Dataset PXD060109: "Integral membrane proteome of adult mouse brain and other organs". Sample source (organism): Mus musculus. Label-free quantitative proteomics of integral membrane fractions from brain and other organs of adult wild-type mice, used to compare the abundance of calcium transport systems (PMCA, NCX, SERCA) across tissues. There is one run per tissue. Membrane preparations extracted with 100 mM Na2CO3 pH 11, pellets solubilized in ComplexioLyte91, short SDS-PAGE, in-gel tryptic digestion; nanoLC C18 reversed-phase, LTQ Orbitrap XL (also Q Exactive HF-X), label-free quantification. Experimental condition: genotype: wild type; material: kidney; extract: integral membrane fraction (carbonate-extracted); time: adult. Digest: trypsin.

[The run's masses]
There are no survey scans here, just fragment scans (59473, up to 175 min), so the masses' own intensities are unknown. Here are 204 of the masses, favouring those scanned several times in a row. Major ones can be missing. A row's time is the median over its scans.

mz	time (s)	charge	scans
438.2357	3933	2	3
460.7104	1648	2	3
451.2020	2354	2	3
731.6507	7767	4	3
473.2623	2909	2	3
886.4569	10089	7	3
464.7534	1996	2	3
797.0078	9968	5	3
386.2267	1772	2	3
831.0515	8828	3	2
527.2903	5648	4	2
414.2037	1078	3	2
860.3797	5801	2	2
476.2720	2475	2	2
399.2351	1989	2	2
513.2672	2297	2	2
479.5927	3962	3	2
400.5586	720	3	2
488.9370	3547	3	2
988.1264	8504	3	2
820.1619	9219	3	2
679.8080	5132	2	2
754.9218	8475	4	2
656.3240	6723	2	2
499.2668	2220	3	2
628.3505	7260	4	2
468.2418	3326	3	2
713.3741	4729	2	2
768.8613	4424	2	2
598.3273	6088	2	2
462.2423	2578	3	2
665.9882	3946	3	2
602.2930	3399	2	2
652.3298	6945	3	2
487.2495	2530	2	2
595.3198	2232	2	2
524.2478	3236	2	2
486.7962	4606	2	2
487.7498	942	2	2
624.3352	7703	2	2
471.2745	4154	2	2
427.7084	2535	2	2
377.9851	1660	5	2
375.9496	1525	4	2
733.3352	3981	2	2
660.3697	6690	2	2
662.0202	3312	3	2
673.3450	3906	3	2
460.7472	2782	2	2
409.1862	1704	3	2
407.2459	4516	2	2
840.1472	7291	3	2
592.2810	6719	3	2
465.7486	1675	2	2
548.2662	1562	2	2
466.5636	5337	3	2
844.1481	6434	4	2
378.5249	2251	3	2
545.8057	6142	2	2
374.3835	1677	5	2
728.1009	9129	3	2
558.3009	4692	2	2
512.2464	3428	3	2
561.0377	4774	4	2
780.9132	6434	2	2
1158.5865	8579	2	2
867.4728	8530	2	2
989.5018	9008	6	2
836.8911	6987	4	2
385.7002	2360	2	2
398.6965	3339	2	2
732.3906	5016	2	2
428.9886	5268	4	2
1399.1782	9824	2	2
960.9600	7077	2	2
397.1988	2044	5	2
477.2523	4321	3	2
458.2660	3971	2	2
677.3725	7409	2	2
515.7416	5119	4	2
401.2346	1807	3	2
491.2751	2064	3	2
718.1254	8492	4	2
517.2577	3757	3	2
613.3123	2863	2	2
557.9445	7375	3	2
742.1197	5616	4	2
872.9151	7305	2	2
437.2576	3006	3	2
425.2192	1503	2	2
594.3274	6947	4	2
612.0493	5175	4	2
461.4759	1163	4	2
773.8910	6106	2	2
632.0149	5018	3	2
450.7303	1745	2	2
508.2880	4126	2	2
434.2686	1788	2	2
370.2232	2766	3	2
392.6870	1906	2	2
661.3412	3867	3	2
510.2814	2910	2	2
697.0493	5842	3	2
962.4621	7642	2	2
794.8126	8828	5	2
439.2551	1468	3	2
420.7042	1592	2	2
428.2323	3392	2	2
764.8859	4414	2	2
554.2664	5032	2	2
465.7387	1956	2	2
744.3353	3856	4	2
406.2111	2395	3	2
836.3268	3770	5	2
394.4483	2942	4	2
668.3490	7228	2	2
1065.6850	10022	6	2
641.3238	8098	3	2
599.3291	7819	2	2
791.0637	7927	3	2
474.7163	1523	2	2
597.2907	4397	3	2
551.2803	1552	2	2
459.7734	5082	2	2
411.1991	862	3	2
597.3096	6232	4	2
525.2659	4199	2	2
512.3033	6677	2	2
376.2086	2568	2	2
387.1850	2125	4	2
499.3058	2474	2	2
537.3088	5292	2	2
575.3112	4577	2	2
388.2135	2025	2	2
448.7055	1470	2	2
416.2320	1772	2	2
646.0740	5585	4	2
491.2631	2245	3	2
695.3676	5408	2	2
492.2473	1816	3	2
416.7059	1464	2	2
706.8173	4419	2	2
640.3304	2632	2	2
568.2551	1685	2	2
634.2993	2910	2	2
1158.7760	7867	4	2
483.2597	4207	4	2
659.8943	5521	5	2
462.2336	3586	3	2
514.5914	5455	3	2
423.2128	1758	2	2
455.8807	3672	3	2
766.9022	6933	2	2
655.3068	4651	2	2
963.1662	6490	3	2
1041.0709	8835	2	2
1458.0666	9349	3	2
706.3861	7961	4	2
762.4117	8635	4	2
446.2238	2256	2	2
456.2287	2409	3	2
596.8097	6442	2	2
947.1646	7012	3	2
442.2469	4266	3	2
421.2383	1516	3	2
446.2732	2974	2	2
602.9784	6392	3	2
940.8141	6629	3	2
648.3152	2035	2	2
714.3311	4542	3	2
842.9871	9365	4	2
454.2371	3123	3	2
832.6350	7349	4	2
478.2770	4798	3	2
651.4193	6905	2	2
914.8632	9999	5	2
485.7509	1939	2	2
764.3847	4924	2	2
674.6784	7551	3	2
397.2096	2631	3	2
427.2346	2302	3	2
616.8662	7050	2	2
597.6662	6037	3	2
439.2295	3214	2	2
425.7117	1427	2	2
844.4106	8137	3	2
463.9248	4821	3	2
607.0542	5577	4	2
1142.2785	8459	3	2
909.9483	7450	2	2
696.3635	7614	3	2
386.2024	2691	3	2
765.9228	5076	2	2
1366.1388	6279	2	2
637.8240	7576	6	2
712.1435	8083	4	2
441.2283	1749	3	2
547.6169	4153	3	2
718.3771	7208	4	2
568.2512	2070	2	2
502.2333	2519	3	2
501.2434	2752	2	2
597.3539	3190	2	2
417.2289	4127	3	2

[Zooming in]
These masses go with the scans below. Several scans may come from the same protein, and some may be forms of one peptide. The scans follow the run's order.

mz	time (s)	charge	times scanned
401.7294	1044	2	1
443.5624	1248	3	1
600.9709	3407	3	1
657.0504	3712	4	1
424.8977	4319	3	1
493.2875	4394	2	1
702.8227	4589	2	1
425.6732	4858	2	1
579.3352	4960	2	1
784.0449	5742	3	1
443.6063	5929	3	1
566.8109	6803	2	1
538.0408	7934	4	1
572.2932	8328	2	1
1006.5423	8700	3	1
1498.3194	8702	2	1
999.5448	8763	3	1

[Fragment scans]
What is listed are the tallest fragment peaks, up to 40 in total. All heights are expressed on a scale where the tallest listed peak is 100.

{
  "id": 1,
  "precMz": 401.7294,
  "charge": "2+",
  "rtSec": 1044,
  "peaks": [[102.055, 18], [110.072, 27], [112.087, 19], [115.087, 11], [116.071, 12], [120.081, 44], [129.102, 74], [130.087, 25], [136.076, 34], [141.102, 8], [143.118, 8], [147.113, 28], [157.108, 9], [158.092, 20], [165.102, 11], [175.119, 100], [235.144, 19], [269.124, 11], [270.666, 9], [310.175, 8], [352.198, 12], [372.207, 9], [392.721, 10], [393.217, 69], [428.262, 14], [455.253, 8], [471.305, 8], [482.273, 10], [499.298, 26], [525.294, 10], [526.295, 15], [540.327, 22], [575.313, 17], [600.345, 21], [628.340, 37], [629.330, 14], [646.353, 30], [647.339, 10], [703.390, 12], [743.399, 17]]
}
Matches:
- RASLAER, confident
Source protein: Exocyst complex component 3-like 2 (Exoc3l2, D3YUP5)
Identified fragments:
imm E: 102.055
imm R-17: 112.087
y1-18: 157.108
y1-17: 158.092
y1: 175.119
precursor-18(2+): 392.721
precursor-17(2+): 393.217
b4: 428.262
a5: 471.305
b5-17: 482.273
b5: 499.298
y5: 575.313
a6: 600.345
b6: 628.340
y6-17: 629.330
y6: 646.353

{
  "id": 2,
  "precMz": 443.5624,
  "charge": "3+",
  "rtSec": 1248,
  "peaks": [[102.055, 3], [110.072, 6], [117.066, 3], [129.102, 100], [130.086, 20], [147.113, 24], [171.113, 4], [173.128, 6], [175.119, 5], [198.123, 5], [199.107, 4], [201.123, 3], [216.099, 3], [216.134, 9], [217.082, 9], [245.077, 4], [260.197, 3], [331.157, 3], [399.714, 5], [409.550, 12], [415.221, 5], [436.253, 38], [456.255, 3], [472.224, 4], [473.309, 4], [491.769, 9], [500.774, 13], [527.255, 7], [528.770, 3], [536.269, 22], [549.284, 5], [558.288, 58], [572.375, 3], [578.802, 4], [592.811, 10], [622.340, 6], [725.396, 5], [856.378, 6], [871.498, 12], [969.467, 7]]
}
Matches:
- GSIC(+57.02)LHDKDRK, confident
Source protein: Acyl-coenzyme A thioesterase MBLAC2 (Mblac2, Q8BL86)
Identified fragments:
imm H: 110.072
a2: 117.066
y1-18: 129.102
y1-17: 130.086
y1: 147.113
y6(2+): 399.714
y7(2+): 456.255
y8(2+): 536.269
y9(2+): 592.811

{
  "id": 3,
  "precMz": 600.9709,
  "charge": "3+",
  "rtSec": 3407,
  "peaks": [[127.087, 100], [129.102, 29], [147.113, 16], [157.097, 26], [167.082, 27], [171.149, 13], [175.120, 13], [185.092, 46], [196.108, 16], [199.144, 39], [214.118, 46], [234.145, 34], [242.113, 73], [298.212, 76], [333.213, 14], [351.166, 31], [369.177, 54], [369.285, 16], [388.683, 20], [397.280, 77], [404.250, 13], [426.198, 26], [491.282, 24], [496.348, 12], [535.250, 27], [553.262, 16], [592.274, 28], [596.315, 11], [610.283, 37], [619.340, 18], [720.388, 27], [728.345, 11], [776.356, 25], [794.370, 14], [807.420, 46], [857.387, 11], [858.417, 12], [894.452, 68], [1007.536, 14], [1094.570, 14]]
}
Matches:
- GPSPSPSPSLSSTQSAVSK, confident
Source protein: NADH dehydrogenase [ubiquinone] iron-sulfur protein 7, mitochondrial (Ndufs7, Q9DC70)
Identified fragments:
a2: 127.087
y1-18: 129.102
y1: 147.113
internal PS-28: 157.097
internal PS-18: 167.082
internal PS: 185.092
a3: 214.118
y2: 234.145
b3: 242.113
y3: 333.213
internal PSPS: 369.177
y4: 404.250
b5: 426.198
y5: 491.282
internal PSPSPS: 553.262
b7-18: 592.274
y12(2+): 596.315
b7: 610.283
y6: 619.340
y7: 720.388
b9-18: 776.356
b9: 794.370
y8: 807.420
y9: 894.452
y10: 1007.536
y11: 1094.570

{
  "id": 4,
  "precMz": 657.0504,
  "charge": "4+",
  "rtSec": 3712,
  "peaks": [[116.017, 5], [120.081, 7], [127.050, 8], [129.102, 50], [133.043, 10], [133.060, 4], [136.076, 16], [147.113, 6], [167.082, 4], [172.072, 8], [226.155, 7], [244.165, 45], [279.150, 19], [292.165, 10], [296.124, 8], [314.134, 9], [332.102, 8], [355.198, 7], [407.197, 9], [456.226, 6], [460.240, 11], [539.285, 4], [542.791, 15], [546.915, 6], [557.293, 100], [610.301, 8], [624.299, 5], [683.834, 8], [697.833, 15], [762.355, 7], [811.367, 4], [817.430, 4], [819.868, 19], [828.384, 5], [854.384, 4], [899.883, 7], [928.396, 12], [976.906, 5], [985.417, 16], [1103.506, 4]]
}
Matches:
- YKDSAQKDDMIVEDC(+57.02)GNVPSEPK, likely
Identified fragments:
y1-18: 129.102
imm C(cam): 133.043
imm Y: 136.076
y1: 147.113
internal GN: 172.072
y2-18: 226.155
y2: 244.165
y5(2+): 279.150
b2: 292.165
internal PSE-18: 296.124
internal PSE: 314.134
internal C(+57.02)GN: 332.102
y3-18: 355.198
b3: 407.197
y4: 460.240
y5-18: 539.285
b14(3+): 546.915
y5: 557.293
b12(2+): 697.833
b13(2+): 762.355
b14(2+): 819.868
b15(2+): 899.883
b16(2+): 928.396
b17-17(2+): 976.906
b17(2+): 985.417

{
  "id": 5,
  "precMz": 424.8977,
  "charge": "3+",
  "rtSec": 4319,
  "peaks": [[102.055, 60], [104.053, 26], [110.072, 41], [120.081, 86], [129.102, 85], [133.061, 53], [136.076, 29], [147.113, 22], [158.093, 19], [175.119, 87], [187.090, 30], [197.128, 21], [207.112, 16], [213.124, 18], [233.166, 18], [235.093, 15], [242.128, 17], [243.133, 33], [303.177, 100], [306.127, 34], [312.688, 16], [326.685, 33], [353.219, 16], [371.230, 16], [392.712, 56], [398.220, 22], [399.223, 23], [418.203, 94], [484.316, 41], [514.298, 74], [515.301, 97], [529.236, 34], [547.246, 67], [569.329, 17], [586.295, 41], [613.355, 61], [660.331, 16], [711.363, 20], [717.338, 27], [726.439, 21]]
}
Matches:
- KLELELEDGAR, confident
Source protein: ATP synthase subunit C lysine N-methyltransferase (Atpsckmt, Q9D1Z3)
Identified fragments:
imm E: 102.055
y1-17: 158.093
y1: 175.119
y3: 303.177
b3-18: 353.219
b3: 371.230
y4: 418.203
b4: 484.316
y5-18: 529.236
y5: 547.246
b5: 613.355
y6: 660.331
b6: 726.439

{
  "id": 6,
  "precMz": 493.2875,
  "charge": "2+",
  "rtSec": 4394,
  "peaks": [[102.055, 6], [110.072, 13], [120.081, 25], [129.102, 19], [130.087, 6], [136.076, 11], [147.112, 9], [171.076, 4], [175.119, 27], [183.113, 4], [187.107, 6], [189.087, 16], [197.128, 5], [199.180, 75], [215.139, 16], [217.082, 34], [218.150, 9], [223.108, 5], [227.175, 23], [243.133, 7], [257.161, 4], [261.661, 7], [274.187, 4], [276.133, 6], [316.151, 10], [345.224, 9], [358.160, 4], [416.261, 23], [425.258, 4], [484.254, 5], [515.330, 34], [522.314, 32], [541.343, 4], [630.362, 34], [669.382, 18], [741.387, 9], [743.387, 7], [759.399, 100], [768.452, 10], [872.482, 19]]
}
Matches:
- LLEDVAAVR, confident
Source protein: Exocyst complex component 3-like 2 (Exoc3l2, D3YUP5)
Identified fragments:
imm E: 102.055
y1: 175.119
a2: 199.180
internal LE-28: 215.139
b2: 227.175
internal LE: 243.133
y2-17: 257.161
y2: 274.187
y3: 345.224
internal LED: 358.160
y4: 416.261
y5: 515.330
y6: 630.362
y7-18: 741.387
y7: 759.399
y8: 872.482

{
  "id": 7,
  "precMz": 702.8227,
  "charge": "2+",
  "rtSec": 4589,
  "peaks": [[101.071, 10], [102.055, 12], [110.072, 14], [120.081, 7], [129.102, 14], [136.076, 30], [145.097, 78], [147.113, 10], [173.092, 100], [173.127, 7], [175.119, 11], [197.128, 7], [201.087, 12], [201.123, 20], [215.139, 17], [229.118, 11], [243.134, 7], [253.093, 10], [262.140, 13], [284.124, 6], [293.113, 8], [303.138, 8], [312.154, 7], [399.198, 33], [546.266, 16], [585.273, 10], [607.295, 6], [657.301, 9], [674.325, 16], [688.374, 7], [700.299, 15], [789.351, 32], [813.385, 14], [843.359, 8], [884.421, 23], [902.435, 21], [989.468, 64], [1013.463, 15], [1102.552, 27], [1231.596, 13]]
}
Matches:
- DLYEAIDSEGHR, confident
Source protein: Small integral membrane protein 8 (Smim8, Q9CQQ0)
Identified fragments:
imm E: 102.055
imm H: 110.072
imm Y: 136.076
y1: 175.119
a2: 201.123
b2: 229.118
y5: 585.273
y6: 700.299
y7: 813.385
y8: 884.421
y9: 1013.463
Looks chimeric with: TAELSLDQFHDK, charge 2, m/z 702.34; its peaks: y1 147.113, b2 173.092, y2 262.140, y3 399.198, y4 546.266, y5 674.325, y6 789.351, y7 902.435, y8 989.468, y9 1102.552, y10 1231.596

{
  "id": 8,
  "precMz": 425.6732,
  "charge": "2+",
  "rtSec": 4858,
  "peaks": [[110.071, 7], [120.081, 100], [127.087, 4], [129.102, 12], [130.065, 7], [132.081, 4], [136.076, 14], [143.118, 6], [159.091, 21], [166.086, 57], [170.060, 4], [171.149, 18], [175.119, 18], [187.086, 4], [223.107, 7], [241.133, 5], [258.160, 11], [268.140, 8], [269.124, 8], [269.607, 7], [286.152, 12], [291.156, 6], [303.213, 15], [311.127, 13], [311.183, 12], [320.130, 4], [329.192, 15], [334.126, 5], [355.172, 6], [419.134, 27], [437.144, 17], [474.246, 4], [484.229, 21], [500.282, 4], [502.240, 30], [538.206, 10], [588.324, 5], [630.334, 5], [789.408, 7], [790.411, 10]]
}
Matches: unknown

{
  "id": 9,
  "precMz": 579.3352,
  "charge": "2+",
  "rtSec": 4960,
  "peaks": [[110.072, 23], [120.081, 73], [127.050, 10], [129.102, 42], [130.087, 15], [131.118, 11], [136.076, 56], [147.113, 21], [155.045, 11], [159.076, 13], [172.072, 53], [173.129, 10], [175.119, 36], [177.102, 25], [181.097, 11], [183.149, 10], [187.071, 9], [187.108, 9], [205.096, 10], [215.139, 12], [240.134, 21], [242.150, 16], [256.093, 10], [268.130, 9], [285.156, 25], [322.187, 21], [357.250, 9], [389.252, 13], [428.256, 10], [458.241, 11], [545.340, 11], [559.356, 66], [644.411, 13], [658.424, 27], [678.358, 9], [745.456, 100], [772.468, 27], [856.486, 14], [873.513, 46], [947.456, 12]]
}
Matches:
- GNLQSVGLTLR, confident
Source protein: PDZ domain-containing protein 8 (Pdzd8, B9EJ80)
Identified fragments:
b2-17: 155.045
b2: 172.072
y1: 175.119
internal SV: 187.108
internal LT: 215.139
internal LQ: 242.150
b3-17: 268.130
b3: 285.156
y3: 389.252
y8-18(2+): 428.256
y5: 559.356
y6: 658.424
y7: 745.456
y8-17: 856.486
y8: 873.513

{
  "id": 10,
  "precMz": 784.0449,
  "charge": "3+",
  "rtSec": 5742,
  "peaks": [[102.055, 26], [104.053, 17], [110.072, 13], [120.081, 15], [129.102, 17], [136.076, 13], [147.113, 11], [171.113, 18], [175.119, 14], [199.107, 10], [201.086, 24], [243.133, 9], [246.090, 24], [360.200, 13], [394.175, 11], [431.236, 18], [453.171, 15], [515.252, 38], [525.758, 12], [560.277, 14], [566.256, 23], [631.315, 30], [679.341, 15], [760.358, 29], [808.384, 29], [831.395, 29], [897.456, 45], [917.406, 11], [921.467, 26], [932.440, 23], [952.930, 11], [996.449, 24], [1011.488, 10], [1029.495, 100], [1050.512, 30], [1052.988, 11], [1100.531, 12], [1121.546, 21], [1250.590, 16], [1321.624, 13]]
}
Matches:
- ADEHILELEAEAPTAEAEAGAGR, confident
Source protein: Exocyst complex component 3-like 2 (Exoc3l2, D3YUP5)
Identified fragments:
imm E: 102.055
imm H: 110.072
internal PT-28: 171.113
y1: 175.119
internal PT: 199.107
internal EA: 201.086
internal LE: 243.133
y4: 360.200
y5: 431.236
b4: 453.171
y11(2+): 515.252
b9(2+): 525.758
y6: 560.277
b5: 566.256
y7: 631.315
b6: 679.341
y8: 760.358
b7: 808.384
y9: 831.395
b8: 921.467
y10: 932.440
y11-18: 1011.488
y11: 1029.495
b9: 1050.512
y12: 1100.531
b10: 1121.546
b11: 1250.590
b12: 1321.624

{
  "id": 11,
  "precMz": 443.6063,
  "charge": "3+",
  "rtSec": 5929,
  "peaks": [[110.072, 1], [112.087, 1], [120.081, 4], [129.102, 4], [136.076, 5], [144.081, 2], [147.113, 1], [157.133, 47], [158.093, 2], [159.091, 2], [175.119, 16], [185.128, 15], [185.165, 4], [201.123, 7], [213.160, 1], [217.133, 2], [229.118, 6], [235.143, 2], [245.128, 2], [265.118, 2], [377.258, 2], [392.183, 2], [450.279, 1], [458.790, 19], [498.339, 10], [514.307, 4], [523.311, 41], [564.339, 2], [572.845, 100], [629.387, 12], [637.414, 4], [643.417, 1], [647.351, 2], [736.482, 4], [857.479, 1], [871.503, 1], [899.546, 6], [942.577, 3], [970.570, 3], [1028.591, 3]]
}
Matches:
- ALVEYVRPLLR, confident
Source protein: Exocyst complex component 3-like 2 (Exoc3l2, D3YUP5)
Identified fragments:
imm R-17: 112.087
imm Y: 136.076
a2: 157.133
y1-17: 158.093
y1: 175.119
b2: 185.128
internal LV-28: 185.165
internal VE-28: 201.123
internal LV: 213.160
internal VE: 229.118
y6(2+): 377.258
internal VEY: 392.183
y7-17(2+): 450.279
y7(2+): 458.790
y4: 498.339
y8-18(2+): 514.307
y8(2+): 523.311
y9(2+): 572.845
y10(2+): 629.387
y5-17: 637.414
y6-17: 736.482
y7-17: 899.546
y8-17: 1028.591

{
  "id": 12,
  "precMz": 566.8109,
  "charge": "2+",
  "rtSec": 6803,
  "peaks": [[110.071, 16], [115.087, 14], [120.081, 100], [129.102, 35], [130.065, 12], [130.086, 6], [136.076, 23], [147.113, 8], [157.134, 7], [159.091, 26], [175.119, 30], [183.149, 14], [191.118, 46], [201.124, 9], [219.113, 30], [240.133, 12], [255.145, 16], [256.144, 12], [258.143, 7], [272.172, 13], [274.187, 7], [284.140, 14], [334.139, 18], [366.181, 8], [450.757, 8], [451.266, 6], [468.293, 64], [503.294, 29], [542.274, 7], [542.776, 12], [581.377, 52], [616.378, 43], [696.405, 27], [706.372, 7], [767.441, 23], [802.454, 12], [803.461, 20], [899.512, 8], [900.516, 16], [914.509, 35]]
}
Matches:
- AFFADIPVPR, confident
Source protein: Exocyst complex component 3-like 2 (Exoc3l2, D3YUP5)
Identified fragments:
imm F: 120.081
y1: 175.119
a2: 191.118
b2: 219.113
y2-17: 255.145
y2: 272.172
internal FAD: 334.139
b3: 366.181
y4-17: 451.266
y4: 468.293
y5: 581.377
y6: 696.405
y7: 767.441
y8: 914.509
Looks chimeric with: EKLLVVNPWLTQVR, charge 3, m/z 565.67; its peaks: b2 258.143, y2 274.187, y4 503.294, y5 616.378, y6 802.454, y7 899.512

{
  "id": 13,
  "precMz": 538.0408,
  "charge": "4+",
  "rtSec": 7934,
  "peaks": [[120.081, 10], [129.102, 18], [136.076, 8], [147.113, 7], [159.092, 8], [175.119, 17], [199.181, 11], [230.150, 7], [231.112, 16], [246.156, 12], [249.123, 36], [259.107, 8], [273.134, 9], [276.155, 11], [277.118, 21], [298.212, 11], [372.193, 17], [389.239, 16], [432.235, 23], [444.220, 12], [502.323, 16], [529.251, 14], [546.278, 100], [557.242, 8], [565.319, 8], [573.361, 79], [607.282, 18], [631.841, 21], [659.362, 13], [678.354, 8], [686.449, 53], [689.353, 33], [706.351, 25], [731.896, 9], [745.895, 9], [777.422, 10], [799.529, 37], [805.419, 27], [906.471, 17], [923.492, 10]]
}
Matches:
- SRAEYVVTKLDDLINWAR, confident
Source protein: NADH dehydrogenase [ubiquinone] iron-sulfur protein 7, mitochondrial (Ndufs7, Q9DC70)
Identified fragments:
imm Y: 136.076
imm W: 159.092
y1: 175.119
internal TK: 230.150
y2: 246.156
y3: 432.235
b4: 444.220
y4-17: 529.251
y4: 546.278
b10-18(2+): 565.319
b5: 607.282
b11(2+): 631.841
y5: 659.362
a6: 678.354
b12(2+): 689.353
b6: 706.351
b13(2+): 745.895
a7: 777.422
b7: 805.419
b8: 906.471
Looks chimeric with: EFLIALLEK, charge 2, m/z 538.32; its peaks: y1 147.113, y2 276.155, b2 277.118, y3 389.239, y4 502.323, y5 573.361, y6 686.449, y7 799.529

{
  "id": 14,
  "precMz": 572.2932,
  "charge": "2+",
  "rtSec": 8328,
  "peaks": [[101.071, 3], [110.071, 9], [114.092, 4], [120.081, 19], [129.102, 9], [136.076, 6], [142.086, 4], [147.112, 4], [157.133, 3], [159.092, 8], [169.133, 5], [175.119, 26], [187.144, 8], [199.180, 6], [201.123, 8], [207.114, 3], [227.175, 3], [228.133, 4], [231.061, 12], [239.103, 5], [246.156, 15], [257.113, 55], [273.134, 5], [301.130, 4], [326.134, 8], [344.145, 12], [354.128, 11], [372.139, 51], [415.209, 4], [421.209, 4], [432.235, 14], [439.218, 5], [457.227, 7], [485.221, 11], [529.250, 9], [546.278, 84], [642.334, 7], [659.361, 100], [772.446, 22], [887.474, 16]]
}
Against scan 13, this peptide measures about 1005.56 Da lighter. The peaks in common include that scan's y1, y2, y3, y4 and y5.
Matches:
- (+27.99)-LDDLINWAR, probable
Source protein: NADH dehydrogenase [ubiquinone] iron-sulfur protein 7, mitochondrial (Ndufs7, Q9DC70)
Identified fragments:
a1: 114.092
b1: 142.086
imm W: 159.092
y1: 175.119
internal LI-28: 199.180
internal LI: 227.175
internal IN: 228.133
internal DD: 231.061
b2-18: 239.103
y2: 246.156
b2: 257.113
internal NW-28: 273.134
internal NW: 301.130
a3: 344.145
b3-18: 354.128
b3: 372.139
y3-17: 415.209
y3: 432.235
a4: 457.227
b4: 485.221
y4-17: 529.250
y4: 546.278
y5-17: 642.334
y5: 659.361
y6: 772.446
y7: 887.474

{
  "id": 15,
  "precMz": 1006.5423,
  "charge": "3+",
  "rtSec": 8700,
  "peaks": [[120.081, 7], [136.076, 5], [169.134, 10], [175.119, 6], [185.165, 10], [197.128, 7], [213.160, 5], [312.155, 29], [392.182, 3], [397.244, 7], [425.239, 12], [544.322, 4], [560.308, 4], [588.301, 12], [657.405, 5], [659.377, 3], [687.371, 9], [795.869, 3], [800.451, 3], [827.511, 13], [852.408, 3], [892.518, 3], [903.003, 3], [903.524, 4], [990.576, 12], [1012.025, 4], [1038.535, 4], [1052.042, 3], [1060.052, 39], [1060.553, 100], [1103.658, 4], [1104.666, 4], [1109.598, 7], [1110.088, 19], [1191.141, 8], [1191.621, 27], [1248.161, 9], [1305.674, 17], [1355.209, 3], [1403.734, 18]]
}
Matches:
- IVPVDIYVPGC(+57.02)PPTAEALLYGILQLQR with a sodium ion in place of a proton (+21.982 Da); the site is not settled, possible
Source protein: NADH dehydrogenase [ubiquinone] iron-sulfur protein 7, mitochondrial (Ndufs7, Q9DC70), if the peptide is right
Identified fragments:
imm Y: 136.076
y1: 175.119
a2: 185.165
b2: 213.160
internal PVD: 312.155
internal DIY: 392.182
internal PVDI: 425.239
y4: 544.322
internal PVDIY: 588.301
y5: 657.405
internal PVDIYV: 687.371
b7: 800.451
y7: 827.511
y16(2+): 903.003
y8: 990.576
y19(2+): 1060.052
y9: 1103.658
y9 13C: 1104.666
y20(2+): 1109.598

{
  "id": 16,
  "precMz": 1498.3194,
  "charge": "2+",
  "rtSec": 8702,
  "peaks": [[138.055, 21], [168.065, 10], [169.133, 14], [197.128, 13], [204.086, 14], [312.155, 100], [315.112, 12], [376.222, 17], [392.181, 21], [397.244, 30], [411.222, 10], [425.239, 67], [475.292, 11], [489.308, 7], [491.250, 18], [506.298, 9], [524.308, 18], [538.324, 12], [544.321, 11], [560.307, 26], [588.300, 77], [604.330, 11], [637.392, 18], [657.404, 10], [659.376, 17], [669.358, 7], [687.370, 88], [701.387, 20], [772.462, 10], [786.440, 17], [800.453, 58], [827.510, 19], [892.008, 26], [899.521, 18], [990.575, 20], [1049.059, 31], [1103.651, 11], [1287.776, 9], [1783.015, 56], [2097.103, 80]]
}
Matches:
- IVPVDIYVPGC(+57.02)PPTAEALLYGILQLQR, probable
Source protein: NADH dehydrogenase [ubiquinone] iron-sulfur protein 7, mitochondrial (Ndufs7, Q9DC70)
Identified fragments:
internal PVD: 312.155
internal PGC(+57.02): 315.112
internal IYV: 376.222
internal DIY: 392.181
internal VPVD: 411.222
internal PVDI: 425.239
internal VDIY: 491.250
b5-18: 506.298
b5: 524.308
y4: 544.321
internal PVDIY: 588.300
b6: 637.392
y5: 657.404
internal PVDIYV: 687.370
a7: 772.462
y14-17(2+): 786.440
b7: 800.453
y7: 827.510
y16(2+): 892.008
b8: 899.521
y8: 990.575
y19(2+): 1049.059
y9: 1103.651
y11: 1287.776
y16: 1783.015
y19: 2097.103

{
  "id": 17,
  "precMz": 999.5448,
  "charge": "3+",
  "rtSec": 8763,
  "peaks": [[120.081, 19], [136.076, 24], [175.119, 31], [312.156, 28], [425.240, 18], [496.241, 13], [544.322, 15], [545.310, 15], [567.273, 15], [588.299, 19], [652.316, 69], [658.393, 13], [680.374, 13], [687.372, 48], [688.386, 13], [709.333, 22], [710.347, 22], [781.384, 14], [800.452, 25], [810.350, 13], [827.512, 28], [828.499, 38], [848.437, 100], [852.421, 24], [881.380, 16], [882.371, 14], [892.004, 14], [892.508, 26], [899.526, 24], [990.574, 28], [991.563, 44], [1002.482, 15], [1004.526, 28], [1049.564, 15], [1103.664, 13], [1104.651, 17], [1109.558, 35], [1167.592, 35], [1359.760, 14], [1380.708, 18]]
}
Compared with scan 16, this peptide measures about 0.99 Da heavier. Recurring here: scan 16's b7 and b8. Moved by the same mass: scan 16's y4 to 545.310, y5 to 658.393, y7 to 828.499, y8 to 991.563, y9 to 1104.651.
Matches:
- IVPVDIYVPGC(+57.02)PPTAEALLYGILQLQ(+0.98)R, possible
- IVPVDIYVPGC(+57.02)PPTAEALLYGILQ(+0.98)LQR, unlikely
Source protein: NADH dehydrogenase [ubiquinone] iron-sulfur protein 7, mitochondrial (Ndufs7, Q9DC70)
Identified fragments (first sequence):
imm Y: 136.076
y1: 175.119
internal PVD: 312.156
internal PVDI: 425.240
internal PPTAE: 496.241
y9-17(2+): 544.322
y4: 545.310
y5: 658.393
internal PVDIYV: 687.372
b7: 800.452
y7: 828.499
y16(2+): 892.508
b8: 899.526
y8: 991.563
y19(2+): 1049.564
y9: 1104.651

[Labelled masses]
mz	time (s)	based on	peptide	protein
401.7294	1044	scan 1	RASLAER	Exoc3l2
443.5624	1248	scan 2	GSIC(+57.02)LHDKDRK	Mblac2
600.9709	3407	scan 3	GPSPSPSPSLSSTQSAVSK	Ndufs7
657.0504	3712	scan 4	YKDSAQKDDMIVEDC(+57.02)GNVPSEPK (uncertain)	-
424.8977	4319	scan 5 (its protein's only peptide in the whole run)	KLELELEDGAR	Atpsckmt (rests on one peptide)
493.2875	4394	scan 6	LLEDVAAVR	Exoc3l2
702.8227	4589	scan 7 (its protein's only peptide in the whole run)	DLYEAIDSEGHR	Smim8 (rests on one peptide)
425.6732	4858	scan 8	unknown	-
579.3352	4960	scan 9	GNLQSVGLTLR	Pdzd8
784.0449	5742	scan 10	ADEHILELEAEAPTAEAEAGAGR	Exoc3l2
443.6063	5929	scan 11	ALVEYVRPLLR	Exoc3l2
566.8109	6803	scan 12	AFFADIPVPR	Exoc3l2
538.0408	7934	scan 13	SRAEYVVTKLDDLINWAR	Ndufs7
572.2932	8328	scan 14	(+27.99)-LDDLINWAR	Ndufs7
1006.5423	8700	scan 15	IVPVDIYVPGC(+57.02)PPTAEALLYGILQLQR, carrying a sodium ion in place of a proton (+21.982 Da) at an undetermined site (only a guess)	Ndufs7, if the peptide is right
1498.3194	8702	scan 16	IVPVDIYVPGC(+57.02)PPTAEALLYGILQLQR	Ndufs7
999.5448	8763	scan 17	IVPVDIYVPGC(+57.02)PPTAEALLYGILQLQ(+0.98)R (site uncertain)	Ndufs7

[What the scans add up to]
- Scans 1, 6, 10, 11 and 12: 5 peptides of Exocyst complex component 3-like 2 (Exoc3l2, D3YUP5). These scans cover residues 141-147, 189-211, 309-317, 610-620 and 737-746 of its 789 residues.
- Scans 3, 13, 14, 16 and 17: 4 peptides of NADH dehydrogenase [ubiquinone] iron-sulfur protein 7, mitochondrial (Ndufs7, Q9DC70). These scans cover residues 35-53, 69-86 and 184-210 of its 224 residues. Scan 15 may belong here too.